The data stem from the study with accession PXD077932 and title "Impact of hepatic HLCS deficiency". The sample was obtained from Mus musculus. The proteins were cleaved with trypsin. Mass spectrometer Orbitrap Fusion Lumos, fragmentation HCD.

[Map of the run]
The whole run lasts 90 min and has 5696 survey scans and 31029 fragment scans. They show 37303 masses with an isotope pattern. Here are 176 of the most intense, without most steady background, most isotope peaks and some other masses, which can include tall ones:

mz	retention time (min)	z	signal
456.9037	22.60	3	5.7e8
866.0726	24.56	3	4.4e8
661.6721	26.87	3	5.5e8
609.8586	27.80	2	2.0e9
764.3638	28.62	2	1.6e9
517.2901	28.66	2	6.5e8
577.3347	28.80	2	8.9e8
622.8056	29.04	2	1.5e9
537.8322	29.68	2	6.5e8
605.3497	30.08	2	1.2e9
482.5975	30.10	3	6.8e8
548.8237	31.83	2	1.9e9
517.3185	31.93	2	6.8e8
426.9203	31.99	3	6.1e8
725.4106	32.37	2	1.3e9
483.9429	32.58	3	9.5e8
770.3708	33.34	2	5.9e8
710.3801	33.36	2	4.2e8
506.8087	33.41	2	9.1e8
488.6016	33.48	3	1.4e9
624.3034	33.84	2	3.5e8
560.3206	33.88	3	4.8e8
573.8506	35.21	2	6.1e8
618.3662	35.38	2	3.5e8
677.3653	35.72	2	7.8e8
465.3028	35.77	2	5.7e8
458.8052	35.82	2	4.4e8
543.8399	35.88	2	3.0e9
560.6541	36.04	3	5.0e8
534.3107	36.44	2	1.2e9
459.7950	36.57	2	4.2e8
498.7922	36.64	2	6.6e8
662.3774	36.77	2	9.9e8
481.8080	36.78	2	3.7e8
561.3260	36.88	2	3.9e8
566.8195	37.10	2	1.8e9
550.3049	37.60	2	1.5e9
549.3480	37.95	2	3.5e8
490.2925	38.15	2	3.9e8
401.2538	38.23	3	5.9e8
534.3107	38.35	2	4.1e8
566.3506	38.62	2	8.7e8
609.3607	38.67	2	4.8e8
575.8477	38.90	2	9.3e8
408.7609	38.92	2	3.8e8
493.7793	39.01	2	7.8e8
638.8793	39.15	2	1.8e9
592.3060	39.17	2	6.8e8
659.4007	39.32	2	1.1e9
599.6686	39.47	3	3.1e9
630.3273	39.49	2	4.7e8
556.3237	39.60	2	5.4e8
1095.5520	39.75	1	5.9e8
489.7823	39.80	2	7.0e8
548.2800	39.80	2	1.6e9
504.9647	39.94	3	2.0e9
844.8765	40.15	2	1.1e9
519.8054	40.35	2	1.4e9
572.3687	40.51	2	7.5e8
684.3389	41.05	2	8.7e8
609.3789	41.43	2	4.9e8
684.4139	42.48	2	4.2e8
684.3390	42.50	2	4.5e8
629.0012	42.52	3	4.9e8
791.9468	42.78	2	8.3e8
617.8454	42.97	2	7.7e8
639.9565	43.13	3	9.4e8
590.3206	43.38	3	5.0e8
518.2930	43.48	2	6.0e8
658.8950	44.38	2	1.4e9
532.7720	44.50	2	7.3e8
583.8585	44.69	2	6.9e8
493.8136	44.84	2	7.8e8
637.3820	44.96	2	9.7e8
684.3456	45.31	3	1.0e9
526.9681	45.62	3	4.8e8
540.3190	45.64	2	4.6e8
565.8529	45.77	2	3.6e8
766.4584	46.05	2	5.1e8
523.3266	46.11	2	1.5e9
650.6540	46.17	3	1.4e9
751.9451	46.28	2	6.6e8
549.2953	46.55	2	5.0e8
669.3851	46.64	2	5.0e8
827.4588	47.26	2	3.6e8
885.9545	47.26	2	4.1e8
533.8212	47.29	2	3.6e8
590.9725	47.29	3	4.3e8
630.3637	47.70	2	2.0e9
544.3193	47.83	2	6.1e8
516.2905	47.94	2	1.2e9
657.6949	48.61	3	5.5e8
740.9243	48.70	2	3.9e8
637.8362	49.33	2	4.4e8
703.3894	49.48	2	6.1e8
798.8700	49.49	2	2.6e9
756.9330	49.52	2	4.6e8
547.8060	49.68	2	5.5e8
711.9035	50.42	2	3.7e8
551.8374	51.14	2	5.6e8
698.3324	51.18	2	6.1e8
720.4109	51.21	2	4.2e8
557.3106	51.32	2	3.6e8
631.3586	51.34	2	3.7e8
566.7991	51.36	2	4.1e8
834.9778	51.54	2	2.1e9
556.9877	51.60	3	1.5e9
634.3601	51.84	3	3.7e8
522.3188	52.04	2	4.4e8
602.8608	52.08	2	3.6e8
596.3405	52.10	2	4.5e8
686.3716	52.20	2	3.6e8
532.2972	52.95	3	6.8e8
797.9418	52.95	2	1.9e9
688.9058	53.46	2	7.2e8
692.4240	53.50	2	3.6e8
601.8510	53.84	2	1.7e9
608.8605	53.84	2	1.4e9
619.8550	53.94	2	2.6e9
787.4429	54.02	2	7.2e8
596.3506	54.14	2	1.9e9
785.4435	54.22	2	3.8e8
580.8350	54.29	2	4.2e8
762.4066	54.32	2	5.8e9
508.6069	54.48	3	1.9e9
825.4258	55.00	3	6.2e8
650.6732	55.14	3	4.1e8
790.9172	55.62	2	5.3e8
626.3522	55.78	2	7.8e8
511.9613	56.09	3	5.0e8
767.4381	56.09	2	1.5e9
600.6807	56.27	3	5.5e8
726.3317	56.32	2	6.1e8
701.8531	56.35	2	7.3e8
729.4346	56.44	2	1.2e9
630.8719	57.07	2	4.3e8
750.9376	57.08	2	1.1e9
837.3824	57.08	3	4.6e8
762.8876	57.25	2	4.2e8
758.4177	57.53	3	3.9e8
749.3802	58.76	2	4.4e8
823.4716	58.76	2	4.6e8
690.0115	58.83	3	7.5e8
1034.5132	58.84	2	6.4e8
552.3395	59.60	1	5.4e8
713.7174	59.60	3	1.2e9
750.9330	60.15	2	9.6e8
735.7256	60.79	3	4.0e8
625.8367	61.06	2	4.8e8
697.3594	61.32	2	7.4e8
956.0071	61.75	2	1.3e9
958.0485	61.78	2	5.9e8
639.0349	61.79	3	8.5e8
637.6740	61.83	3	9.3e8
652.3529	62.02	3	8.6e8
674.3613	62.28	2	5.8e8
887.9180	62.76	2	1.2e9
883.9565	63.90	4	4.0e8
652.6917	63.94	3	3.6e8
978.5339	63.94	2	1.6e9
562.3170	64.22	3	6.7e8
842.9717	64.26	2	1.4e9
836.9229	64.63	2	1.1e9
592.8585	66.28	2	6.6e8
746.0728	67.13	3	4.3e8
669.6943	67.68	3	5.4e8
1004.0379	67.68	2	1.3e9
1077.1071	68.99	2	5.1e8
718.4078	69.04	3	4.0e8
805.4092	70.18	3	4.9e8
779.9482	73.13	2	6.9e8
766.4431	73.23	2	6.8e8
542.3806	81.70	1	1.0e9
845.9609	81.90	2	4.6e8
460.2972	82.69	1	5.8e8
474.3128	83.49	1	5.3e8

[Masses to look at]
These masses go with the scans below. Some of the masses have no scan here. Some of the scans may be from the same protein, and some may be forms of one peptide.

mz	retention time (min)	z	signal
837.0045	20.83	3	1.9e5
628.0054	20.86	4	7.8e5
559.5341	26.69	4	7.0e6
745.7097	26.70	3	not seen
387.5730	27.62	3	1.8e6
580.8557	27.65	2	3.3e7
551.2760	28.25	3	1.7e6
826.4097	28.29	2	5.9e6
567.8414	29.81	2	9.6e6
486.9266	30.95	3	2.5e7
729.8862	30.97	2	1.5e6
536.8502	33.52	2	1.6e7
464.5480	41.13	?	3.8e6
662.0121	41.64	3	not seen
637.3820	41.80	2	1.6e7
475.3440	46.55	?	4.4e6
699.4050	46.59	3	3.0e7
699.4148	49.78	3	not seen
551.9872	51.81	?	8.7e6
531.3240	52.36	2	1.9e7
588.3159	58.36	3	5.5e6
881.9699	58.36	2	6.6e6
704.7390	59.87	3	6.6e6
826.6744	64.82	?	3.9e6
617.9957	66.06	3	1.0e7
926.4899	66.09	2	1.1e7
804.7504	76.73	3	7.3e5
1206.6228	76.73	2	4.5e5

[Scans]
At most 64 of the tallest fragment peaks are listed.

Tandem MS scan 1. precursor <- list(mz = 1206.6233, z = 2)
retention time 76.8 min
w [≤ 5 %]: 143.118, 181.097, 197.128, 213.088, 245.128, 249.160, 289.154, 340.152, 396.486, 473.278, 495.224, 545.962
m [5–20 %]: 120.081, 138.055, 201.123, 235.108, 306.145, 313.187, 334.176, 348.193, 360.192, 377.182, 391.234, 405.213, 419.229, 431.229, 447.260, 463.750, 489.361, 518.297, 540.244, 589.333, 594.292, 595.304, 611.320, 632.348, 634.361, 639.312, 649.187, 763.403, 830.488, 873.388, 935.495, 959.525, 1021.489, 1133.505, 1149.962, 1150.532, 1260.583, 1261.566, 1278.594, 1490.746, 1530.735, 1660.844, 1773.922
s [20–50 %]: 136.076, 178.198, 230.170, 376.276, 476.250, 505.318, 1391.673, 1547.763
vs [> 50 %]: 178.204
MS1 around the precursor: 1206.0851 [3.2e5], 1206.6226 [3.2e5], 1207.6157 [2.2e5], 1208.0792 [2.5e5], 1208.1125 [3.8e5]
Peak labels:
| m/z | ion |
|---|---|
| 376.28 | y1 +K(+229.16) |
| 505.32 | y2 +E |
| 634.36 | y3 +E |
| 763.40 | y4 +E |
| 1021.49 | y6 +EE |
| 1150.53 | y7 +E |
| 1278.59 | y8 +Q |
| 1391.67 | y9 +L |
| 1490.75 | y10 +V |
| 1547.76 | y11 +G |
| 1660.84 | y12 +L |
| 1773.92 | y13 +I |
| 334.18 | b3 +AVY |
| 405.21 | b4 +A |
| 476.25 | b5 +A |
| 639.31 | b6 +Y |
| 1133.51 | y7-17 |
| 1260.58 | y8-18 |
| 1261.57 | y8-17 |
| 1530.74 | y11-17 |
| 143.12 | a2 |
| 611.32 | a6 |
| 235.11 | int(YA) |
| 306.15 | int(YAA) |
| 348.19 | int(AYI) |
| 419.23 | int(AAYI) |
| 447.26 | int(YILG) |
| 136.08 | imm(Y) |
| 230.17 | cleaved tag |
Sequences that fit:
1. AVYAAYILGVLQEEEEEEK(+229.16): 0.99
From: Coiled-coil domain-containing protein 43 (Ccdc43, Q9CR29)

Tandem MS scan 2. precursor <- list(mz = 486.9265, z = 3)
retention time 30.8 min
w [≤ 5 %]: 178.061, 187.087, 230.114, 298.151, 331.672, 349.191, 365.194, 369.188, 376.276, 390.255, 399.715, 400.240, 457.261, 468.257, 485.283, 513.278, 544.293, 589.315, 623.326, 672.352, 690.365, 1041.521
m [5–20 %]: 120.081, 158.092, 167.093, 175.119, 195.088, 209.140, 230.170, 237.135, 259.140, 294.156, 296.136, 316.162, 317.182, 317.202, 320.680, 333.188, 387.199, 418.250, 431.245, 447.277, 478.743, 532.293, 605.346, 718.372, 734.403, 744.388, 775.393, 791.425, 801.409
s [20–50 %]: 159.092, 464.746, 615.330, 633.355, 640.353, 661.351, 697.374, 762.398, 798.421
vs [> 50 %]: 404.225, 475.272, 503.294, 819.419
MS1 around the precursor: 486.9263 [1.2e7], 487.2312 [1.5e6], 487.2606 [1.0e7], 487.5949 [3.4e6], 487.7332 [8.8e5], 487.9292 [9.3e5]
Peak labels:
| m/z | ion |
|---|---|
| 175.12 | y1 +R |
| 333.19 | y3 +GT |
| 404.23 | y4 +A |
| 503.29 | y5 +V |
| 640.35 | y6 +H |
| 320.68 | y6^2 |
| 697.37 | y7 +G |
| 349.19 | y7^2 |
| 798.42 | y8 +T |
| 399.72 | y8^2 |
| 1041.52 | y10 +GW |
| 317.20 | b1 +(+229.16)-S |
| 418.25 | b2 +T |
| 475.27 | b3 +G |
| 661.35 | b4 +W |
| 762.40 | b5 +T |
| 819.42 | b6 +G |
| 478.74 | b7^2 +H |
| 158.09 | y1-17 |
| 259.14 | y2-17 |
| 316.16 | y3-17 |
| 387.20 | y4-17 |
| 485.28 | y5-18 |
| 623.33 | y6-17 |
| 400.24 | b2-18 |
| 457.26 | b3-18 |
| 744.39 | b5-18 |
| 801.41 | b6-18 |
| 390.26 | a2 |
| 447.28 | a3 |
| 633.36 | a4 |
| 734.40 | a5 |
| 791.43 | a6 |
| 167.09 | int(GH-28) |
| 195.09 | int(GH) |
| 209.14 | int(HV-28) |
| 230.11 | int(AGT) |
| 237.14 | int(HV) |
| 294.16 | int(GHV) |
| 296.14 | int(TGH) |
| 365.19 | int(GHVA) |
| 159.09 | imm(W) |
| 230.17 | cleaved tag |
Sequences that fit:
1. (+229.16)-STGWTGHVAGTR: 0.99
From: Nicotinate-nucleotide pyrophosphorylase [carboxylating] (Qprt, Q91X91)

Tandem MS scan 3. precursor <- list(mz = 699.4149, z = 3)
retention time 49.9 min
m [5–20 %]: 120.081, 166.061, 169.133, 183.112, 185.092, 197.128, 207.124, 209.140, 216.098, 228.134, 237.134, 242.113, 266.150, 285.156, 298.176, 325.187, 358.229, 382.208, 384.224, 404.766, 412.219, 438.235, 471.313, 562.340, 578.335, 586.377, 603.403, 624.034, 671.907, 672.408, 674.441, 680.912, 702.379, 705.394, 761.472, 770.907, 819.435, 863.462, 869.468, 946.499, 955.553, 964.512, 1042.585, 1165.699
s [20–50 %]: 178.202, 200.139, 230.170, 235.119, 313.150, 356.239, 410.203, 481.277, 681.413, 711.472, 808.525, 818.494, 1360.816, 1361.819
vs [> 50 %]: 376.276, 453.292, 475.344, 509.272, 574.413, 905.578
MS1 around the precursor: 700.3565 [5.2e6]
Peak labels:
| m/z | ion |
|---|---|
| 376.28 | y1 +K(+229.16) |
| 475.34 | y2 +V |
| 574.41 | y3 +V |
| 711.47 | y4 +H |
| 356.24 | y4^2 |
| 808.53 | y5 +P |
| 404.77 | y5^2 |
| 905.58 | y6 +P |
| 453.29 | y6^2 |
| 1360.82 | y11 |
| 680.91 | y11^2 |
| 228.13 | b2 +NL |
| 325.19 | b3 +P |
| 509.27 | b5 +PS |
| 671.91 | y11-18^2 |
| 200.14 | a2 |
| 481.28 | a5 |
| 169.13 | int(VP-28) |
| 185.09 | int(PS) |
| 197.13 | int(VP) |
| 207.12 | int(PH-28) |
| 209.14 | int(HV-28) |
| 216.10 | int(SGA) |
| 235.12 | int(PH) |
| 237.13 | int(HV) |
| 242.11 | int(PSG) |
| 298.18 | int(PVT) |
| 313.15 | int(PSGA) |
| 410.20 | int(PPSGA) |
| 412.22 | int(PSGAV) |
| 230.17 | cleaved tag |
| 672.41 | y11-18^2 13C |
| 681.41 | y11^2 13C |
| 1361.82 | y11 13C |
Sequences that fit:
1. NLPPSGAVPVTGTPPHVVK(+229.16): 0.90
From: Ras GTPase-activating protein-binding protein 1 (G3bp1, P97855)

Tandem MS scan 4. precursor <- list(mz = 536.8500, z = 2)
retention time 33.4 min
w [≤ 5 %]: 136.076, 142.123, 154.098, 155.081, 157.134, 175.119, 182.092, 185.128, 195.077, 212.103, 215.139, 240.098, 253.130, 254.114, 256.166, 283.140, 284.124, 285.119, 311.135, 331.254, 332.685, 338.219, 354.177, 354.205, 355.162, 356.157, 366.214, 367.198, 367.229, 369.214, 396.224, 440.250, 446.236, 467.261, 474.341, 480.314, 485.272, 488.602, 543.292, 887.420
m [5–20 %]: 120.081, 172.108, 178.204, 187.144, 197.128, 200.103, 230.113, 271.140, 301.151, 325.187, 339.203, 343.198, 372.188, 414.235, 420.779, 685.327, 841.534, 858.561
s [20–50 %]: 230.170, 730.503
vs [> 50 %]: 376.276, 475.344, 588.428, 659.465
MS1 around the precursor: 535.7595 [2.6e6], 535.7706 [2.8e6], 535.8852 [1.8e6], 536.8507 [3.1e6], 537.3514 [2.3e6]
Peak labels:
| m/z | ion |
|---|---|
| 376.28 | y1 +K(+229.16) |
| 475.34 | y2 +V |
| 588.43 | y3 +I |
| 659.47 | y4 +A |
| 730.50 | y5 +A |
| 858.56 | y6 +Q |
| 215.14 | b2 +LT |
| 343.20 | b3 +Q |
| 414.24 | b4 +A |
| 485.27 | b5 +A |
| 841.53 | y6-17 |
| 197.13 | b2-18 |
| 325.19 | b3-18 |
| 396.22 | b4-18 |
| 467.26 | b5-18 |
| 187.14 | a2 |
| 157.13 | int(AI-28) |
| 172.11 | int(QA-28) |
| 185.13 | int(AI) |
| 200.10 | int(QA) |
| 212.10 | int(TQ-18) |
| 230.11 | int(TQ) |
| 256.17 | int(AAI) |
| 271.14 | int(QAA) |
| 283.14 | int(TQA-18) |
| 301.15 | int(TQA) |
| 372.19 | int(TQAA) |
| 230.17 | cleaved tag |
Sequences that fit:
1. LTQAAIVK(+229.16): 0.99
From: Peptidyl-prolyl cis-trans isomerase FKBP5 (Fkbp5, Q64378)

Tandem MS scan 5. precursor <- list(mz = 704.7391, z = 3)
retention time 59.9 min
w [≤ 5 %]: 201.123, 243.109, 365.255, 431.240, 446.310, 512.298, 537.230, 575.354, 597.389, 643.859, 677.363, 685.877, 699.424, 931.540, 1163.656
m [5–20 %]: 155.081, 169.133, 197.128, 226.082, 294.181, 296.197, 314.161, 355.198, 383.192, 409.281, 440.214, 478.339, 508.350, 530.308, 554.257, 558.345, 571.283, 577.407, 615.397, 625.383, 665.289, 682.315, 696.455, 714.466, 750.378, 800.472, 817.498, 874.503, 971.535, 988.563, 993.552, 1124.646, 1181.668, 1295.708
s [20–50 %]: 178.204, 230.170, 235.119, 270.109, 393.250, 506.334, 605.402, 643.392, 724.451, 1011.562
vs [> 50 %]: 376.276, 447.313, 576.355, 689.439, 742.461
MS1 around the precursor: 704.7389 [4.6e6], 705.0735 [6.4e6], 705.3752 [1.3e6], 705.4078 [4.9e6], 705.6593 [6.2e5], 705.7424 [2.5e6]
Peak labels:
| m/z | ion |
|---|---|
| 376.28 | y1 +K(+229.16) |
| 447.31 | y2 +A |
| 576.36 | y3 +E |
| 689.44 | y4 +L |
| 817.50 | y5 +Q |
| 931.54 | y6 +N |
| 988.56 | y7 +G |
| 685.88 | y11^2 |
| 235.12 | b2 +HP |
| 431.24 | b4 +PV |
| 530.31 | b5 +V |
| 643.39 | b6 +L |
| 742.46 | b7 +V |
| 1011.56 | b10 +PGD |
| 1124.65 | b11 +L |
| 1181.67 | b12 +G |
| 1295.71 | b13 +N |
| 558.35 | y3-18 |
| 800.47 | y5-17 |
| 971.54 | y7-17 |
| 677.36 | y11-17^2 |
| 314.16 | b3-18 |
| 512.30 | b5-18 |
| 625.38 | b6-18 |
| 724.45 | b7-18 |
| 993.55 | b10-18 |
| 1163.66 | b12-18 |
| 615.40 | a6 |
| 714.47 | a7 |
| 155.08 | int(PG) |
| 169.13 | int(PV-28) |
| 197.13 | int(PV) |
| 243.11 | int(NQ) |
| 270.11 | int(PGD) |
| 294.18 | int(PPV) |
| 296.20 | int(PVV) |
| 383.19 | int(PGDL) |
| 393.25 | int(PPVV) |
| 409.28 | int(PVVL) |
| 440.21 | int(PGDLG) |
| 506.33 | int(PPVVL) |
| 508.35 | int(PVVLV) |
| 554.26 | int(PGDLGN) |
| 605.40 | int(PPVVLV) |
| 230.17 | cleaved tag |
Sequences that fit:
1. HPPVVLVPGDLGNQLEAK(+229.16): 0.99
From: Lysosomal phospholipase A and acyltransferase (Pla2g15, Q8VEB4)

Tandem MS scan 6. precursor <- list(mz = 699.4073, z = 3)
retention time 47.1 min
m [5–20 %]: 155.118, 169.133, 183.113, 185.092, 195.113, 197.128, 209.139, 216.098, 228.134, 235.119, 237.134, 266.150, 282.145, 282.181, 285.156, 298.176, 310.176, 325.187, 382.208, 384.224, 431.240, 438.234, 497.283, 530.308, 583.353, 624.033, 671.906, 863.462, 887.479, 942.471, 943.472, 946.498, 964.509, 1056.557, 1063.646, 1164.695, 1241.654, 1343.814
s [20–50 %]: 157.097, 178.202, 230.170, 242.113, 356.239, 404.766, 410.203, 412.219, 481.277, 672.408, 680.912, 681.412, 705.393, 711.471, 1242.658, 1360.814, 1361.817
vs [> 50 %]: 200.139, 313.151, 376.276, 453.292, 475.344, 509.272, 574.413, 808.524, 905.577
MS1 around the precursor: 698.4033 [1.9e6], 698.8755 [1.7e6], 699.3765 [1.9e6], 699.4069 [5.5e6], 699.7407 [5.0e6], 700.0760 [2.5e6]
The same precursor as scan 3, but 3 min earlier. Recurring here: that scan's y4, y4^2, y5, y5^2, y6, y6^2, y11 and y11^2.
Peak labels:
| m/z | ion |
|---|---|
| 376.28 | y1 +K(+229.16) |
| 475.34 | y2 +V |
| 574.41 | y3 +V |
| 711.47 | y4 +H |
| 356.24 | y4^2 |
| 808.52 | y5 +P |
| 404.77 | y5^2 |
| 905.58 | y6 +P |
| 453.29 | y6^2 |
| 1063.65 | y8 +GT |
| 1164.70 | y9 +T |
| 1360.81 | y11 +PV |
| 680.91 | y11^2 |
| 228.13 | b2 +NL |
| 325.19 | b3 +P |
| 509.27 | b5 +PS |
| 671.91 | y11-18^2 |
| 200.14 | a2 |
| 481.28 | a5 |
| 157.10 | int(PS-28) |
| 169.13 | int(VP-28) |
| 185.09 | int(PS) |
| 195.11 | int(PP) |
| 197.13 | int(VP) |
| 209.14 | int(HV-28) |
| 216.10 | int(SGA) |
| 235.12 | int(PH) |
| 237.13 | int(HV) |
| 242.11 | int(PSG) |
| 282.15 | int(PPS) |
| 298.18 | int(PVT) |
| 313.15 | int(PSGA) |
| 410.20 | int(PPSGA) |
| 412.22 | int(PSGAV) |
| 431.24 | int(PPHV) |
| 530.31 | int(PPHVV) |
| 230.17 | cleaved tag |
| 681.41 | y11^2 13C |
Sequences that fit:
1. NLPPSGAVPVTGTPPHVVK(+229.16): 0.99
From: Ras GTPase-activating protein-binding protein 1 (G3bp1, P97855)

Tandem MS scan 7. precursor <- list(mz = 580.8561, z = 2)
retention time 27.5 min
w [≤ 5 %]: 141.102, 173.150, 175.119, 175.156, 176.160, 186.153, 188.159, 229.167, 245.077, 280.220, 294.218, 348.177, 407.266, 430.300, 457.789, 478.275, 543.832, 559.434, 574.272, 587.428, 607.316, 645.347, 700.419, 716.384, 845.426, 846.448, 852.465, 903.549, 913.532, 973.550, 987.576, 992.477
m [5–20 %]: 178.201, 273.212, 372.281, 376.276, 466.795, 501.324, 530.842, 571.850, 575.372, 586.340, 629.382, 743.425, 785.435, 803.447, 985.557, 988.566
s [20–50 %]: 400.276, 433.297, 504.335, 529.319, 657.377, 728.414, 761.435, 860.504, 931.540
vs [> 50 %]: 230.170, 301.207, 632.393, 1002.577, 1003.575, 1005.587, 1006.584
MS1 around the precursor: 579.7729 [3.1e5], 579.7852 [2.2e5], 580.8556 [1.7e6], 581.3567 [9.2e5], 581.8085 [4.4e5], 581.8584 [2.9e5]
Peak labels:
| m/z | ion |
|---|---|
| 376.28 | y1 +K(+229.16) |
| 433.30 | y2 +G |
| 504.34 | y3 +A |
| 575.37 | y4 +A |
| 632.39 | y5 +G |
| 761.44 | y6 +E |
| 860.50 | y7 +V |
| 301.21 | b1 +(+229.16)-A |
| 400.28 | b2 +V |
| 529.32 | b3 +E |
| 586.34 | b4 +G |
| 657.38 | b5 +A |
| 728.41 | b6 +A |
| 785.44 | b7 +G |
| 743.43 | y6-18 |
| 273.21 | a1 |
| 372.28 | a2 |
| 501.32 | a3 |
| 629.38 | a5 |
| 700.42 | a6 |
| 571.85 | precursor-18^2 |
| 230.17 | cleaved tag |
Sequences that fit:
1. (+229.16)-AVEGAAGK(+229.16): 0.99
From: Peptidyl-prolyl cis-trans isomerase FKBP5 (Fkbp5, Q64378)

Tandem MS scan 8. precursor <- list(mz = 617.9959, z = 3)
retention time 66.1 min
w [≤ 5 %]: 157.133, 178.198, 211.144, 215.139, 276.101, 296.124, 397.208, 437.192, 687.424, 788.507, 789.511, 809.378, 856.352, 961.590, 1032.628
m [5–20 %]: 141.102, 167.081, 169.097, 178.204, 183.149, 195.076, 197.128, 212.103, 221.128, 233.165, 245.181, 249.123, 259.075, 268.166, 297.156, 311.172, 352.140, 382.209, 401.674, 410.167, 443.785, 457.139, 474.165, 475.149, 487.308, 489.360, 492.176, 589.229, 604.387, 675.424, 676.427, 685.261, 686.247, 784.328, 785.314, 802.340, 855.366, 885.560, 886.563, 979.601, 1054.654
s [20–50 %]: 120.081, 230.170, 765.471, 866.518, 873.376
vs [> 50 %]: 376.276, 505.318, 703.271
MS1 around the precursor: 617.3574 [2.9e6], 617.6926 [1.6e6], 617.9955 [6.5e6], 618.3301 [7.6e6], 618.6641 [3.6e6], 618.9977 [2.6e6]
Peak labels:
| m/z | ion |
|---|---|
| 376.28 | y1 +K(+229.16) |
| 505.32 | y2 +E |
| 765.47 | y4 +FL |
| 866.52 | y5 +T |
| 979.60 | y6 +L |
| 276.10 | b2 +QM(+15.99) |
| 492.18 | b4 +TD |
| 589.23 | b5 +P |
| 703.27 | b6 +N |
| 802.34 | b7 +V |
| 873.38 | b8 +A |
| 487.31 | y2-18 |
| 961.59 | y6-18 |
| 1032.63 | y7-18 |
| 212.10 | b2-64 |
| 259.08 | b2-17 |
| 474.17 | b4-18 |
| 475.15 | b4-17 |
| 685.26 | b6-18 |
| 686.25 | b6-17 |
| 784.33 | b7-18 |
| 785.31 | b7-17 |
| 809.38 | b8-64 |
| 855.37 | b8-18 |
| 856.35 | b8-17 |
| 197.13 | int(LT-18) |
| 215.14 | int(LT) |
| 221.13 | int(TF-28) |
| 249.12 | int(TF) |
| 311.17 | int(PNV) |
| 382.21 | int(PNVA) |
| 120.08 | imm(F) |
| 230.17 | cleaved tag |
Sequences that fit:
1. QM(+15.99)TDPNVALTFLEK(+229.16): 0.99
From: 26S proteasome non-ATPase regulatory subunit 13 (Psmd13, Q9WVJ2)

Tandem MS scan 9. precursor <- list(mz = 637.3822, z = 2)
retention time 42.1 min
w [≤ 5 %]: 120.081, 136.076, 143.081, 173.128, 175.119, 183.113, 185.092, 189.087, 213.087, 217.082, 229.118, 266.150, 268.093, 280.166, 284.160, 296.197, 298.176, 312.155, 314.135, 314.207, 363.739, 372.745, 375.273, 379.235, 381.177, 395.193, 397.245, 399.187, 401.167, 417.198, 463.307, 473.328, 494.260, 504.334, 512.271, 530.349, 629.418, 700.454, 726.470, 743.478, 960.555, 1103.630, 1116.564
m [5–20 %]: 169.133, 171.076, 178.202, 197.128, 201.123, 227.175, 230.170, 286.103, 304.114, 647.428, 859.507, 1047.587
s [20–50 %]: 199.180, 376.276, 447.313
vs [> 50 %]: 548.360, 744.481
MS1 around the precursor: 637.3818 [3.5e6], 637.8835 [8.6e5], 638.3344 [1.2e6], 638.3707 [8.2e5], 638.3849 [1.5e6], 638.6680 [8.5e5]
Peak labels:
| m/z | ion |
|---|---|
| 376.28 | y1 +K(+229.16) |
| 447.31 | y2 +A |
| 548.36 | y3 +T |
| 647.43 | y4 +V |
| 744.48 | y5 +P |
| 372.75 | y5^2 |
| 859.51 | y6 +D |
| 960.56 | y7 +T |
| 1047.59 | y8 +S |
| 227.18 | b2 +LL |
| 314.21 | b3 +S |
| 530.35 | y3-18 |
| 629.42 | y4-18 |
| 726.47 | y5-18 |
| 363.74 | y5-18^2 |
| 296.20 | b3-18 |
| 397.25 | b4-18 |
| 512.27 | b5-18 |
| 199.18 | a2 |
| 169.13 | int(PV-28) |
| 171.08 | int(ST-18) |
| 173.13 | int(LS-28) |
| 183.11 | int(LS-18) |
| 185.09 | int(DP-28) |
| 189.09 | int(ST) |
| 197.13 | int(PV) |
| 201.12 | int(LS) |
| 213.09 | int(DP) |
| 217.08 | int(TD) |
| 280.17 | int(PVT-18) |
| 286.10 | int(STD-18) |
| 298.18 | int(PVT) |
| 304.11 | int(STD) |
| 312.16 | int(DPV) |
| 314.14 | int(TDP) |
| 401.17 | int(STDP) |
| 417.20 | int(LSTD) |
| 230.17 | cleaved tag |
Sequences that fit:
1. LLSTDPVTAK(+229.16): 0.99
From: AP-2 complex subunit beta (Ap2b1, Q9DBG3)

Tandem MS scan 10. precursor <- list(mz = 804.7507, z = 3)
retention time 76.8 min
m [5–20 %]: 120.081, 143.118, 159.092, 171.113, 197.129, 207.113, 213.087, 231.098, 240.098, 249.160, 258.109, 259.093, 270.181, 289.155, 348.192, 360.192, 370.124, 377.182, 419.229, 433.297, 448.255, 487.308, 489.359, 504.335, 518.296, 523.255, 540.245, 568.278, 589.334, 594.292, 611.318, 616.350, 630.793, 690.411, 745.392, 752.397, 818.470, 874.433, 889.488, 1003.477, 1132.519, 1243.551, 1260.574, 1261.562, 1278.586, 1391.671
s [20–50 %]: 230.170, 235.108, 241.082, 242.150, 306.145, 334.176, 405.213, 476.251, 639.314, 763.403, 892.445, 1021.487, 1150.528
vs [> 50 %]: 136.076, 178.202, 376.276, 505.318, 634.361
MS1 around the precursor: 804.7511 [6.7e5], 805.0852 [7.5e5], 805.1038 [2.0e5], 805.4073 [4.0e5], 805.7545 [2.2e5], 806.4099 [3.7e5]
The same neutral mass as scan 1, in a different charge state and at about the same time. Recurring here: scan 1's y1, y2, y3, y4, y6, y7, y8 and y9.
Peak labels:
| m/z | ion |
|---|---|
| 376.28 | y1 +K(+229.16) |
| 505.32 | y2 +E |
| 634.36 | y3 +E |
| 763.40 | y4 +E |
| 892.45 | y5 +E |
| 1021.49 | y6 +E |
| 1150.53 | y7 +E |
| 1278.59 | y8 +Q |
| 1391.67 | y9 +L |
| 171.11 | b2 +AV |
| 334.18 | b3 +Y |
| 405.21 | b4 +A |
| 476.25 | b5 +A |
| 639.31 | b6 +Y |
| 752.40 | b7 +I |
| 487.31 | y2-18 |
| 616.35 | y3-18 |
| 745.39 | y4-18 |
| 874.43 | y5-18 |
| 1003.48 | y6-18 |
| 1132.52 | y7-18 |
| 1260.57 | y8-18 |
| 1261.56 | y8-17 |
| 630.79 | y8-18^2 |
| 143.12 | a2 |
| 448.26 | a5 |
| 611.32 | a6 |
| 207.11 | int(YA-28) |
| 231.10 | int(EE-28) |
| 235.11 | int(YA) |
| 240.10 | int(QE-18) |
| 241.08 | int(EE-18) |
| 242.15 | int(LQ) |
| 258.11 | int(QE) |
| 259.09 | int(EE) |
| 270.18 | int(LGV) |
| 306.15 | int(YAA) |
| 348.19 | int(AYI) |
| 419.23 | int(AAYI) |
| 136.08 | imm(Y) |
| 230.17 | cleaved tag |
Sequences that fit:
1. AVYAAYILGVLQEEEEEEK(+229.16): 0.99
From: Coiled-coil domain-containing protein 43 (Ccdc43, Q9CR29)

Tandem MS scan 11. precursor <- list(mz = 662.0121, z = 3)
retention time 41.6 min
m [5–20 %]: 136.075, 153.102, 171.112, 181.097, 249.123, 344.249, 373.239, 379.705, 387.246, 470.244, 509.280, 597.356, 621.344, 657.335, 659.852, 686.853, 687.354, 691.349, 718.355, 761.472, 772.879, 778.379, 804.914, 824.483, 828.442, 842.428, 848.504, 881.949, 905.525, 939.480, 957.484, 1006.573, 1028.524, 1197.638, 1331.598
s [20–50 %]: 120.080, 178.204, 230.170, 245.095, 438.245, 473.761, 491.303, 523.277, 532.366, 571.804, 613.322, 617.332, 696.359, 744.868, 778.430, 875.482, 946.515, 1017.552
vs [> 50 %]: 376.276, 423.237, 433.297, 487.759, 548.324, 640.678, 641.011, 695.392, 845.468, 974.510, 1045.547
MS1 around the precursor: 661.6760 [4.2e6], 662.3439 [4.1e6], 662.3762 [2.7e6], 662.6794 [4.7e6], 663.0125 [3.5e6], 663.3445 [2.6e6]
Peak labels:
| m/z | ion |
|---|---|
| 376.28 | y1 +K(+229.16) |
| 491.30 | y2 +D |
| 548.32 | y3 +G |
| 695.39 | y4 +F |
| 842.43 | y5 +M(+15.99) |
| 939.48 | y6 +P |
| 470.24 | y6^2 |
| 845.47 | b6 |
| 423.24 | b6^2 |
| 974.51 | b7 +E |
| 487.76 | b7^2 |
| 1045.55 | b8 +A |
| 523.28 | b8^2 |
| 571.80 | b9^2 +P |
| 778.43 | y5-64 |
| 875.48 | y6-64 |
| 438.25 | y6-64^2 |
| 828.44 | b6-17 |
| 957.48 | b7-17 |
| 1028.52 | b8-17 |
| 946.52 | a7 |
| 1017.55 | a8 |
| 640.68 | precursor-64^3 |
| 245.10 | int(PM(+15.99)) |
| 120.08 | imm(F) |
| 230.17 | cleaved tag |
| 641.01 | precursor-64^3 13C |
Sequences that fit:
1. (+229.16)-RVGTSDEAPM(+15.99)FGDK(+229.16): 0.99
From: Peptidyl-prolyl cis-trans isomerase FKBP5 (Fkbp5, Q64378)

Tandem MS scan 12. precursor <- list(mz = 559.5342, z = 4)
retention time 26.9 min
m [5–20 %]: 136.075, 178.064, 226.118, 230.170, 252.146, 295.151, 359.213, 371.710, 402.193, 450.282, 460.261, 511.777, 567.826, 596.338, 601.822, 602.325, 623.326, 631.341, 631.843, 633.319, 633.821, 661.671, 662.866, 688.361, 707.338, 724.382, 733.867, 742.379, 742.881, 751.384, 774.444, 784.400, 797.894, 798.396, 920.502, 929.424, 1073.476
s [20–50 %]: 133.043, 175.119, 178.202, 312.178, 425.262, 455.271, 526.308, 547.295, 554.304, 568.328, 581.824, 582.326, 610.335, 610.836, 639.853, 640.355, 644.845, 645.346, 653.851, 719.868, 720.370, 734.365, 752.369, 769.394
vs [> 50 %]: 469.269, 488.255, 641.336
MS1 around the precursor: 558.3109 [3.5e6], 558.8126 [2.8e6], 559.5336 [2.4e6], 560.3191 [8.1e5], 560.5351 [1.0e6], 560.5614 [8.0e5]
Peak labels:
| m/z | ion |
|---|---|
| 175.12 | y1 +R |
| 312.18 | y2 +H |
| 425.26 | y3 +L |
| 554.30 | y4 +E |
| 641.34 | y5 +S |
| 769.39 | y6 +Q |
| 929.42 | y7 +C(+57.02) |
| 1073.48 | y9 +GS |
| 359.21 | b1 +(+229.16)-E |
| 488.26 | b2 +E |
| 469.27 | b6^2 |
| 581.82 | b8^2 +PQ |
| 610.34 | b9^2 +G |
| 653.85 | b10^2 +S |
| 733.87 | b11^2 +C(+57.02) |
| 797.89 | b12^2 +Q |
| 295.15 | y2-17 |
| 623.33 | y5-18 |
| 751.38 | y6-18 |
| 752.37 | y6-17 |
| 724.38 | b4-17 |
| 920.50 | b6-17 |
| 601.82 | b9-17^2 |
| 644.85 | b10-18^2 |
| 460.26 | a2 |
| 226.12 | int(PQ) |
| 450.28 | int(PRPV) |
| 133.04 | imm(C(cam)) |
| 230.17 | cleaved tag |
| 582.33 | b8^2 13C |
| 610.84 | b9^2 13C |
| 645.35 | b10-18^2 13C |
| 798.40 | b12^2 13C |
Sequences that fit:
1. (+229.16)-EEPRPVPQGSC(+57.02)QSELHR: 0.99
From: Insulin-like growth factor-binding protein 4 (Igfbp4, P47879)

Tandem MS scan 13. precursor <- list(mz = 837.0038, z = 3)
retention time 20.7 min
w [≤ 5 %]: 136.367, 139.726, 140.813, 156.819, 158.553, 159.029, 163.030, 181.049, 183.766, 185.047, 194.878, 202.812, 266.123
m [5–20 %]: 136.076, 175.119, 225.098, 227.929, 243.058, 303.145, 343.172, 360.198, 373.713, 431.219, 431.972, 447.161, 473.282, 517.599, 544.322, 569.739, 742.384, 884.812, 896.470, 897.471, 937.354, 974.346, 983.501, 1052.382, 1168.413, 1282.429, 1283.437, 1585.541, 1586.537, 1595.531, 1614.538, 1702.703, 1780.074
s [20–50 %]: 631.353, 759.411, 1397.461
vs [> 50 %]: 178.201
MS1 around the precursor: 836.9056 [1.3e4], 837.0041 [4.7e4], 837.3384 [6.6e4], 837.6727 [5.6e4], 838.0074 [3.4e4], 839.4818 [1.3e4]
Peak labels:
| m/z | ion |
|---|---|
| 175.12 | y1 +R |
| 360.20 | y3 +AN |
| 473.28 | y4 +L |
| 544.32 | y5 +A |
| 631.35 | y6 +S |
| 759.41 | y7 +Q |
| 896.47 | y8 +H |
| 983.50 | y9 +S |
| 937.35 | b7 |
| 1052.38 | b8 +D |
| 1282.43 | b10 +DD |
| 1397.46 | b11 +D |
| 343.17 | y3-17 |
| 742.38 | y7-17 |
| 303.15 | b2-17 |
| 1595.53 | b13-18 |
| 974.35 | b16-18^2 |
| 225.10 | int(SH) |
| 266.12 | int(HQ) |
| 136.08 | imm(Y) |
| 897.47 | y8 13C |
| 1283.44 | b10 13C |
Sequences that fit:
1. YRDEEEDDDDDESHQSALANR: 0.99
From: Phosphatase and actin regulator 4 (Phactr4, Q501J7)

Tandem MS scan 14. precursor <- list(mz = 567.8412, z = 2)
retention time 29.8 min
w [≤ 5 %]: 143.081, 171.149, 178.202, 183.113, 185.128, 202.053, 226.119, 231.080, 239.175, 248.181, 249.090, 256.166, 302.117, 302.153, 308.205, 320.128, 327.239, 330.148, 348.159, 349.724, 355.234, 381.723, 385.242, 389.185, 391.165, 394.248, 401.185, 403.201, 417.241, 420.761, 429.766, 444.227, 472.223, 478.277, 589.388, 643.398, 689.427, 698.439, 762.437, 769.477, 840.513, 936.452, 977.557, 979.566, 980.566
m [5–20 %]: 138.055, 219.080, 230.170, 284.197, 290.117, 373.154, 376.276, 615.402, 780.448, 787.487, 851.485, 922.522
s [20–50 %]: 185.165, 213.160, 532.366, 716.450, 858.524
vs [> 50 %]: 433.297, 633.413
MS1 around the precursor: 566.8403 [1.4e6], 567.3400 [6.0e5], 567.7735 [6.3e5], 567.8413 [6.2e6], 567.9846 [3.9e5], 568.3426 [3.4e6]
Peak labels:
| m/z | ion |
|---|---|
| 376.28 | y1 +K(+229.16) |
| 433.30 | y2 +G |
| 532.37 | y3 +V |
| 633.41 | y4 +T |
| 780.45 | y5 +M(+15.99) |
| 851.49 | y6 +A |
| 922.52 | y7 +A |
| 213.16 | b2 +VI |
| 284.20 | b3 +A |
| 355.23 | b4 +A |
| 615.40 | y4-18 |
| 308.21 | y4-18^2 |
| 716.45 | y5-64 |
| 762.44 | y5-18 |
| 381.72 | y5-18^2 |
| 787.49 | y6-64 |
| 417.24 | y6-18^2 |
| 858.52 | y7-64 |
| 185.17 | a2 |
| 327.24 | a4 |
| 143.08 | int(AA) |
| 185.13 | int(IA) |
| 219.08 | int(AM(+15.99)) |
| 231.08 | int(M(+15.99)T-18) |
| 249.09 | int(M(+15.99)T) |
| 256.17 | int(IAA) |
| 290.12 | int(AAM(+15.99)) |
| 302.12 | int(AM(+15.99)T-18) |
| 320.13 | int(AM(+15.99)T) |
| 330.15 | int(M(+15.99)TV-18) |
| 348.16 | int(M(+15.99)TV) |
| 391.17 | int(AAM(+15.99)T) |
| 403.20 | int(IAAM(+15.99)) |
| 230.17 | cleaved tag |
Sequences that fit:
1. VIAAM(+15.99)TVGK(+229.16): 0.99
From: AP-2 complex subunit beta (Ap2b1, Q9DBG3)

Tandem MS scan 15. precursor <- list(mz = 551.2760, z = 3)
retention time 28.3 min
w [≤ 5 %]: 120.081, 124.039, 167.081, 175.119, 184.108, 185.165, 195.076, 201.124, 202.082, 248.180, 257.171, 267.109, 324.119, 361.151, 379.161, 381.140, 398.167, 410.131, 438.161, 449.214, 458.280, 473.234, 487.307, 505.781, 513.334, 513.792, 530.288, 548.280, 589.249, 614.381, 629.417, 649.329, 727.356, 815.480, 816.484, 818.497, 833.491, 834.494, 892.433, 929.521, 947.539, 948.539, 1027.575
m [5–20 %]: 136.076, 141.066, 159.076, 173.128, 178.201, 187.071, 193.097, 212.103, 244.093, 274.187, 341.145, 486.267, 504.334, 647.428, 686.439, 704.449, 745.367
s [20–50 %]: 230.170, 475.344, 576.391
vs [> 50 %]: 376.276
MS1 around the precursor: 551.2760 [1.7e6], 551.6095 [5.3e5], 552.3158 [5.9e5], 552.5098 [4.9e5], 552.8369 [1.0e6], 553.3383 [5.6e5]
Peak labels:
| m/z | ion |
|---|---|
| 376.28 | y1 +K(+229.16) |
| 475.34 | y2 +V |
| 576.39 | y3 +T |
| 647.43 | y4 +A |
| 704.45 | y5 +G |
| 833.49 | y6 +E |
| 947.54 | y7 +N |
| 187.07 | b2 +GE |
| 244.09 | b3 +G |
| 629.42 | y4-18 |
| 686.44 | y5-18 |
| 815.48 | y6-18 |
| 929.52 | y7-18 |
| 513.79 | y8-18^2 |
| 159.08 | a2 |
| 173.13 | int(TV-28) |
| 184.11 | int(NP-28) |
| 201.12 | int(TV) |
| 202.08 | int(SN) |
| 212.10 | int(NP) |
| 341.15 | int(PNE) |
| 398.17 | int(PNEG) |
| 136.08 | imm(Y) |
| 230.17 | cleaved tag |
| 948.54 | y7 13C |
Sequences that fit:
1. GEGYSNPNEGATVK(+229.16): 0.99
From: Peptidyl-prolyl cis-trans isomerase FKBP5 (Fkbp5, Q64378)

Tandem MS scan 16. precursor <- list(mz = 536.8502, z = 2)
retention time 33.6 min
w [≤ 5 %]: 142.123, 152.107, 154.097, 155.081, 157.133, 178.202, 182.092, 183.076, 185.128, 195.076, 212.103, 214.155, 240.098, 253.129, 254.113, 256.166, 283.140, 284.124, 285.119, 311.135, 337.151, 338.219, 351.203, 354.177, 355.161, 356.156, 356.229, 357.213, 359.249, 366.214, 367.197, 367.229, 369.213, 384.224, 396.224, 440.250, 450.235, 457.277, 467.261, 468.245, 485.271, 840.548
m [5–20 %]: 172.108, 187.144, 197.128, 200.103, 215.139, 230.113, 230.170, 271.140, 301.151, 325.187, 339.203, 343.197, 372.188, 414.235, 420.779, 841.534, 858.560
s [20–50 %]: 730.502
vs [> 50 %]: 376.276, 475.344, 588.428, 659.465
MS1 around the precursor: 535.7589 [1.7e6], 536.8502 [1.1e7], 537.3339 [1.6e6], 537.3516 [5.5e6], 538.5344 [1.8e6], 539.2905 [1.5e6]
Same precursor as scan 4 and at about the same time. Shared peaks include that scan's b4, b5, y1, y2, y3, y4, y5 and y6.
Peak labels:
| m/z | ion |
|---|---|
| 376.28 | y1 +K(+229.16) |
| 475.34 | y2 +V |
| 588.43 | y3 +I |
| 659.47 | y4 +A |
| 730.50 | y5 +A |
| 858.56 | y6 +Q |
| 215.14 | b2 +LT |
| 343.20 | b3 +Q |
| 414.24 | b4 +A |
| 485.27 | b5 +A |
| 359.25 | y1-17 |
| 841.53 | y6-17 |
| 197.13 | b2-18 |
| 325.19 | b3-18 |
| 396.22 | b4-18 |
| 467.26 | b5-18 |
| 468.25 | b5-17 |
| 187.14 | a2 |
| 457.28 | a5 |
| 157.13 | int(AI-28) |
| 172.11 | int(QA-28) |
| 185.13 | int(AI) |
| 200.10 | int(QA) |
| 212.10 | int(TQ-18) |
| 230.11 | int(TQ) |
| 256.17 | int(AAI) |
| 271.14 | int(QAA) |
| 283.14 | int(TQA-18) |
| 301.15 | int(TQA) |
| 372.19 | int(TQAA) |
| 384.22 | int(QAAI) |
| 230.17 | cleaved tag |
Sequences that fit:
1. LTQAAIVK(+229.16): 0.99
From: Peptidyl-prolyl cis-trans isomerase FKBP5 (Fkbp5, Q64378)

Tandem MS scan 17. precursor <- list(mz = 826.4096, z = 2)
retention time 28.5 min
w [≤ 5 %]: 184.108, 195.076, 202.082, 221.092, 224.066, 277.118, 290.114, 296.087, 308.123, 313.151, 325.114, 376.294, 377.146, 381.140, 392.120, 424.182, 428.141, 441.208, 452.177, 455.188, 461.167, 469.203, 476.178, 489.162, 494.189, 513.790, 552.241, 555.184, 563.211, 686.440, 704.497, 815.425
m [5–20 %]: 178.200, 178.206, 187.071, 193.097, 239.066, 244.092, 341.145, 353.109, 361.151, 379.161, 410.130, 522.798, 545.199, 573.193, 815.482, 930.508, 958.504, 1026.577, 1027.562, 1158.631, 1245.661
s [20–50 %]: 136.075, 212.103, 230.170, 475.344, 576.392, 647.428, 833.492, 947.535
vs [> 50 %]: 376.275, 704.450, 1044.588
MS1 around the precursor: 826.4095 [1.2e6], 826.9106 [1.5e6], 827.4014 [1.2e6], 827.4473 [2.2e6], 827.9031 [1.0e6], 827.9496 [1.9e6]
The same neutral mass as scan 15, in a different charge state and at about the same time. The peaks in common include scan 15's b3, y1, y2, y3, y4, y5, y6 and y7.
Peak labels:
| m/z | ion |
|---|---|
| 376.28 | y1 +K(+229.16) |
| 475.34 | y2 +V |
| 576.39 | y3 +T |
| 647.43 | y4 +A |
| 704.45 | y5 +G |
| 833.49 | y6 +E |
| 947.54 | y7 +N |
| 1044.59 | y8 +P |
| 522.80 | y8^2 |
| 1158.63 | y9 +N |
| 1245.66 | y10 +S |
| 187.07 | b2 +GE |
| 244.09 | b3 +G |
| 494.19 | b5 +YS |
| 686.44 | y5-18 |
| 815.48 | y6-18 |
| 930.51 | y7-17 |
| 1026.58 | y8-18 |
| 1027.56 | y8-17 |
| 513.79 | y8-18^2 |
| 476.18 | b5-18 |
| 184.11 | int(NP-28) |
| 193.10 | int(GY-28) |
| 202.08 | int(SN) |
| 212.10 | int(NP) |
| 221.09 | int(GY) |
| 290.11 | int(GYS-18) |
| 308.12 | int(GYS) |
| 341.15 | int(PNE) |
| 455.19 | int(NPNE) |
| 469.20 | int(PNEGA) |
| 136.08 | imm(Y) |
| 230.17 | cleaved tag |
Sequences that fit:
1. GEGYSNPNEGATVK(+229.16): 0.99
From: Peptidyl-prolyl cis-trans isomerase FKBP5 (Fkbp5, Q64378)

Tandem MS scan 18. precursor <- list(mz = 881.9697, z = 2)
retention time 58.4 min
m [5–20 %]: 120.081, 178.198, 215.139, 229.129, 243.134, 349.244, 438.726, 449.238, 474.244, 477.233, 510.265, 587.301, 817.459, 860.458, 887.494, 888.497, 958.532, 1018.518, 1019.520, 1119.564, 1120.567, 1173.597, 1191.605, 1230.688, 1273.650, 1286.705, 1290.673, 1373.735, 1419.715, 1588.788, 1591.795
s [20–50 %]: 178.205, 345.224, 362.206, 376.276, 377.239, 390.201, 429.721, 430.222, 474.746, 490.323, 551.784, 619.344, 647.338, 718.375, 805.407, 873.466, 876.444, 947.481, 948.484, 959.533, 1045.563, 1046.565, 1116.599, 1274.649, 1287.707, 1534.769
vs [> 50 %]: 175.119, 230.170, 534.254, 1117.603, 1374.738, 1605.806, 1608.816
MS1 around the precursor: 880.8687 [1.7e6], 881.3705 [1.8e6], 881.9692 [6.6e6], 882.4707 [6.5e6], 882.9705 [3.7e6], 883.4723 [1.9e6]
Peak labels:
| m/z | ion |
|---|---|
| 175.12 | y1 +R |
| 345.22 | y3 +VA |
| 887.49 | y9 |
| 958.53 | y10 +A |
| 1045.56 | y11 +S |
| 1116.60 | y12 +A |
| 1286.71 | y14 +GI |
| 1373.74 | y15 +S |
| 390.20 | b1 +(+229.16)-C(+57.02) |
| 477.23 | b2 +S |
| 534.25 | b3 +G |
| 647.34 | b4 +I |
| 718.38 | b5 +A |
| 805.41 | b6 +S |
| 876.44 | b7 +A |
| 947.48 | b8 +A |
| 1018.52 | b9 +A |
| 1119.56 | b10 +T |
| 229.13 | y2-17 |
| 362.21 | a1 |
| 449.24 | a2 |
| 619.34 | a4 |
| 230.17 | cleaved tag |
| 888.50 | y9 13C |
| 948.48 | b8 13C |
| 1019.52 | b9 13C |
| 1120.57 | b10 13C |
Sequences that fit:
1. (+229.16)-C(+57.02)SGIASAAATAVEVAR: 0.99
From: Nicotinate-nucleotide pyrophosphorylase [carboxylating] (Qprt, Q91X91)

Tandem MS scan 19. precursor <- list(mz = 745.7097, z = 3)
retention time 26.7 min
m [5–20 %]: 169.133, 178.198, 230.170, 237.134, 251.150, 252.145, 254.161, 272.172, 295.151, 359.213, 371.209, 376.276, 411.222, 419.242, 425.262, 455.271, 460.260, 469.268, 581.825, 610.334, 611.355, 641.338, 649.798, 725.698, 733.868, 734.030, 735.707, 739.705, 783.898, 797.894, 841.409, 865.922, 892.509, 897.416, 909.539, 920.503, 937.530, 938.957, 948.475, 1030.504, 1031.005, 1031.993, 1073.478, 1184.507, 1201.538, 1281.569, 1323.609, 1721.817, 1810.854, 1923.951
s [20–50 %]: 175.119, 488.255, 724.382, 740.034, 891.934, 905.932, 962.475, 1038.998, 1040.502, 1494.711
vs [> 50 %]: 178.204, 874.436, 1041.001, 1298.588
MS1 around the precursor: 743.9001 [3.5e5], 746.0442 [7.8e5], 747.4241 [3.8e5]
Same neutral mass as scan 12, at another charge and at about the same time. The peaks in common include that scan's b8^2, b9^2, b11^2, b12^2, y1, y3, y5 and y9.
Peak labels:
| m/z | ion |
|---|---|
| 175.12 | y1 +R |
| 425.26 | y3 +LH |
| 641.34 | y5 +SE |
| 1073.48 | y9 |
| 1201.54 | y10 +Q |
| 1298.59 | y11 +P |
| 649.80 | y11^2 |
| 1494.71 | y13 +PV |
| 874.44 | y15^2 +PR |
| 938.96 | y16^2 +E |
| 359.21 | b1 +(+229.16)-E |
| 488.26 | b2 +E |
| 371.21 | b4^2 +PR |
| 937.53 | b6 +PV |
| 469.27 | b6^2 |
| 581.83 | b8^2 +PQ |
| 610.33 | b9^2 +G |
| 733.87 | b11^2 +SC(+57.02) |
| 797.89 | b12^2 +Q |
| 841.41 | b13^2 +S |
| 1810.85 | b14 +E |
| 905.93 | b14^2 |
| 1923.95 | b15 +L |
| 962.48 | b15^2 |
| 1031.01 | b16^2 +H |
| 295.15 | y2-17 |
| 1184.51 | y10-17 |
| 1281.57 | y11-17 |
| 865.92 | y15-17^2 |
| 724.38 | b4-17 |
| 411.22 | b5-17^2 |
| 920.50 | b6-17 |
| 897.42 | b14-17^2 |
| 460.26 | a2 |
| 909.54 | a6 |
| 739.71 | precursor-18^3 |
| 740.03 | precursor-17^3 |
| 251.15 | int(LH) |
| 254.16 | int(PR) |
| 230.17 | cleaved tag |
Sequences that fit:
1. (+229.16)-EEPRPVPQGSC(+57.02)QSELHR: 0.99
From: Insulin-like growth factor-binding protein 4 (Igfbp4, P47879)

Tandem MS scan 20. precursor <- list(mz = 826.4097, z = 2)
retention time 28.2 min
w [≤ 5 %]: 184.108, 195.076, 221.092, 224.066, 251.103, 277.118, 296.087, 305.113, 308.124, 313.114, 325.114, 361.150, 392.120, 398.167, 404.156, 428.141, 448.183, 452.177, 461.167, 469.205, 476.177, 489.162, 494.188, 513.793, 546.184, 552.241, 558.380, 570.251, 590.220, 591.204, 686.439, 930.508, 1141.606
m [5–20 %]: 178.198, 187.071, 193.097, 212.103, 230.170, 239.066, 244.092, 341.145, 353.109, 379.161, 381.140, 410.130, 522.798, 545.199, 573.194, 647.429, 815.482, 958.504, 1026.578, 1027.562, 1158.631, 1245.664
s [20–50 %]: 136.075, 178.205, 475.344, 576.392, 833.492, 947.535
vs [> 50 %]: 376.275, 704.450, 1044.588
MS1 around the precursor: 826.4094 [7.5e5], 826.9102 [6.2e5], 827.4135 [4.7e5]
Same precursor as scan 17 and at about the same time. Shared peaks include scan 17's y4, y5, y6, y7, y8, y8^2, y9 and y10.
Peak labels:
| m/z | ion |
|---|---|
| 376.28 | y1 +K(+229.16) |
| 475.34 | y2 +V |
| 576.39 | y3 +T |
| 647.43 | y4 +A |
| 704.45 | y5 +G |
| 833.49 | y6 +E |
| 947.54 | y7 +N |
| 1044.59 | y8 +P |
| 522.80 | y8^2 |
| 1158.63 | y9 +N |
| 1245.66 | y10 +S |
| 187.07 | b2 +GE |
| 244.09 | b3 +G |
| 494.19 | b5 +YS |
| 558.38 | y3-18 |
| 686.44 | y5-18 |
| 815.48 | y6-18 |
| 930.51 | y7-17 |
| 1026.58 | y8-18 |
| 1027.56 | y8-17 |
| 513.79 | y8-18^2 |
| 1141.61 | y9-17 |
| 476.18 | b5-18 |
| 590.22 | b6-18 |
| 591.20 | b6-17 |
| 184.11 | int(NP-28) |
| 193.10 | int(GY-28) |
| 212.10 | int(NP) |
| 221.09 | int(GY) |
| 251.10 | int(YS) |
| 308.12 | int(GYS) |
| 341.15 | int(PNE) |
| 398.17 | int(PNEG) |
| 469.21 | int(PNEGA) |
| 570.25 | int(PNEGAT) |
| 136.08 | imm(Y) |
| 230.17 | cleaved tag |
Sequences that fit:
1. GEGYSNPNEGATVK(+229.16): 0.99
From: Peptidyl-prolyl cis-trans isomerase FKBP5 (Fkbp5, Q64378)

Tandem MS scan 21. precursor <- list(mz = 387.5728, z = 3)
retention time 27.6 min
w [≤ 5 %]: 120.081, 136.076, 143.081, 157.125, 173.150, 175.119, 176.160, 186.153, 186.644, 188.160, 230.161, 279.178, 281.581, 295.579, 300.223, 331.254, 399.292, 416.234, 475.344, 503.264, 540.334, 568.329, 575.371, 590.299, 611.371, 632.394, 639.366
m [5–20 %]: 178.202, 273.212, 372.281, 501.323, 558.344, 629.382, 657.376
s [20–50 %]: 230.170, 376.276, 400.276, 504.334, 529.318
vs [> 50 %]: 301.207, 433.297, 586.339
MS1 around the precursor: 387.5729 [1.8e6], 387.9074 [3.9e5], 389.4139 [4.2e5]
The same neutral mass as scan 7, at another charge and at about the same time. Recurring here: scan 7's b3, b4, b5, y1, y2, y3, y4 and y5.
Peak labels:
| m/z | ion |
|---|---|
| 376.28 | y1 +K(+229.16) |
| 433.30 | y2 +G |
| 504.33 | y3 +A |
| 575.37 | y4 +A |
| 632.39 | y5 +G |
| 301.21 | b1 +(+229.16)-A |
| 400.28 | b2 +V |
| 529.32 | b3 +E |
| 586.34 | b4 +G |
| 657.38 | b5 +A |
| 558.34 | y4-17 |
| 568.33 | b4-18 |
| 639.37 | b5-18 |
| 273.21 | a1 |
| 372.28 | a2 |
| 501.32 | a3 |
| 629.38 | a5 |
| 143.08 | int(AA) |
| 230.17 | cleaved tag |
Sequences that fit:
1. (+229.16)-AVEGAAGK(+229.16): 0.99
From: Peptidyl-prolyl cis-trans isomerase FKBP5 (Fkbp5, Q64378)

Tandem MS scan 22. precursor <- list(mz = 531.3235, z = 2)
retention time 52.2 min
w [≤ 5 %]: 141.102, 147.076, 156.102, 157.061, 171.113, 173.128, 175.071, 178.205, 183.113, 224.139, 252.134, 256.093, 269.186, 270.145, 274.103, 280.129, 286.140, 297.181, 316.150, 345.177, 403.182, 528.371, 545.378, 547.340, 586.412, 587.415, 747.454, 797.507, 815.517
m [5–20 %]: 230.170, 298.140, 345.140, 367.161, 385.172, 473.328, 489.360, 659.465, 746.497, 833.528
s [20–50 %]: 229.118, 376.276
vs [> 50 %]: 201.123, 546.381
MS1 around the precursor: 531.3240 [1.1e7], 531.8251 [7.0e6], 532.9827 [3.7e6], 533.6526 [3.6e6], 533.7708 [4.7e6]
Peak labels:
| m/z | ion |
|---|---|
| 376.28 | y1 +K(+229.16) |
| 489.36 | y2 +L |
| 546.38 | y3 +G |
| 659.47 | y4 +I |
| 746.50 | y5 +S |
| 833.53 | y6 +S |
| 229.12 | b2 +DI |
| 316.15 | b3 +S |
| 403.18 | b4 +S |
| 528.37 | y3-18 |
| 815.52 | y6-18 |
| 298.14 | b3-18 |
| 385.17 | b4-18 |
| 201.12 | a2 |
| 147.08 | int(SS-28) |
| 157.06 | int(SS-18) |
| 171.11 | int(IG) |
| 175.07 | int(SS) |
| 345.18 | int(SSIG) |
| 230.17 | cleaved tag |
Sequences that fit:
1. DISSIGLK(+229.16): 0.99
From: Cullin-associated NEDD8-dissociated protein 1 (Cand1, Q6ZQ38)

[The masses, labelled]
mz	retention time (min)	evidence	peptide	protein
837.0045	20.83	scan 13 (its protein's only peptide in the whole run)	YRDEEEDDDDDESHQSALANR	Phactr4 (rests on one peptide)
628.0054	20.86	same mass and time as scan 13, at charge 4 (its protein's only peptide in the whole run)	YRDEEEDDDDDESHQSALANR	Phactr4 (rests on one peptide)
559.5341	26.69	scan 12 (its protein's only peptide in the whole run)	(+229.16)-EEPRPVPQGSC(+57.02)QSELHR	Igfbp4 (rests on one peptide)
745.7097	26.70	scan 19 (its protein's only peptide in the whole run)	(+229.16)-EEPRPVPQGSC(+57.02)QSELHR	Igfbp4 (rests on one peptide)
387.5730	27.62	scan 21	(+229.16)-AVEGAAGK(+229.16)	Fkbp5
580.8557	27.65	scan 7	(+229.16)-AVEGAAGK(+229.16)	Fkbp5
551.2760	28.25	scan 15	GEGYSNPNEGATVK(+229.16)	Fkbp5
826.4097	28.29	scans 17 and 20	GEGYSNPNEGATVK(+229.16)	Fkbp5
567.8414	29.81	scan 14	VIAAM(+15.99)TVGK(+229.16)	Ap2b1
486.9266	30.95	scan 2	(+229.16)-STGWTGHVAGTR	Qprt
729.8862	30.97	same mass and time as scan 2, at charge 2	(+229.16)-STGWTGHVAGTR	Qprt
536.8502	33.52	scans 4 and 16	LTQAAIVK(+229.16)	Fkbp5
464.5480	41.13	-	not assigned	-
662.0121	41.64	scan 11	(+229.16)-RVGTSDEAPM(+15.99)FGDK(+229.16)	Fkbp5
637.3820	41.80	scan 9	LLSTDPVTAK(+229.16)	Ap2b1
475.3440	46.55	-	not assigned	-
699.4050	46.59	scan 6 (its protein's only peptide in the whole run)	NLPPSGAVPVTGTPPHVVK(+229.16)	G3bp1 (rests on one peptide)
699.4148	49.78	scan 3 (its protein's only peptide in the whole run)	NLPPSGAVPVTGTPPHVVK(+229.16)	G3bp1 (rests on one peptide)
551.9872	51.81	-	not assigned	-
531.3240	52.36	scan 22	DISSIGLK(+229.16)	Cand1
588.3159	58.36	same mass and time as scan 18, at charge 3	(+229.16)-C(+57.02)SGIASAAATAVEVAR	Qprt
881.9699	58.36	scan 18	(+229.16)-C(+57.02)SGIASAAATAVEVAR	Qprt
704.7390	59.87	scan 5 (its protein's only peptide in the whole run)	HPPVVLVPGDLGNQLEAK(+229.16)	Pla2g15 (rests on one peptide)
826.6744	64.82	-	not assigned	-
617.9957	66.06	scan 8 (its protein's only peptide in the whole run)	QM(+15.99)TDPNVALTFLEK(+229.16)	Psmd13 (rests on one peptide)
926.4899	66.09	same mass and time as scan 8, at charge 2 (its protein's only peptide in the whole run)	QM(+15.99)TDPNVALTFLEK(+229.16)	Psmd13 (rests on one peptide)
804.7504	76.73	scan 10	AVYAAYILGVLQEEEEEEK(+229.16)	Ccdc43
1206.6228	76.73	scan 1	AVYAAYILGVLQEEEEEEK(+229.16)	Ccdc43

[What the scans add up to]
- Scans 2 and 18: 2 peptides of Nicotinate-nucleotide pyrophosphorylase [carboxylating] (Qprt, Q91X91). These scans cover residues 111-138 of its 299 residues.
- Scans 4, 7, 11, 15, 16, 17, 20 and 21: 4 peptides of Peptidyl-prolyl cis-trans isomerase FKBP5 (Fkbp5, Q64378). These scans cover residues 39-52, 156-169, 265-272 and 433-440 of its 456 residues.
- Scans 9 and 14: 2 peptides of AP-2 complex subunit beta (Ap2b1, Q9DBG3). These scans cover residues 37-45 and 529-538 of its 937 residues.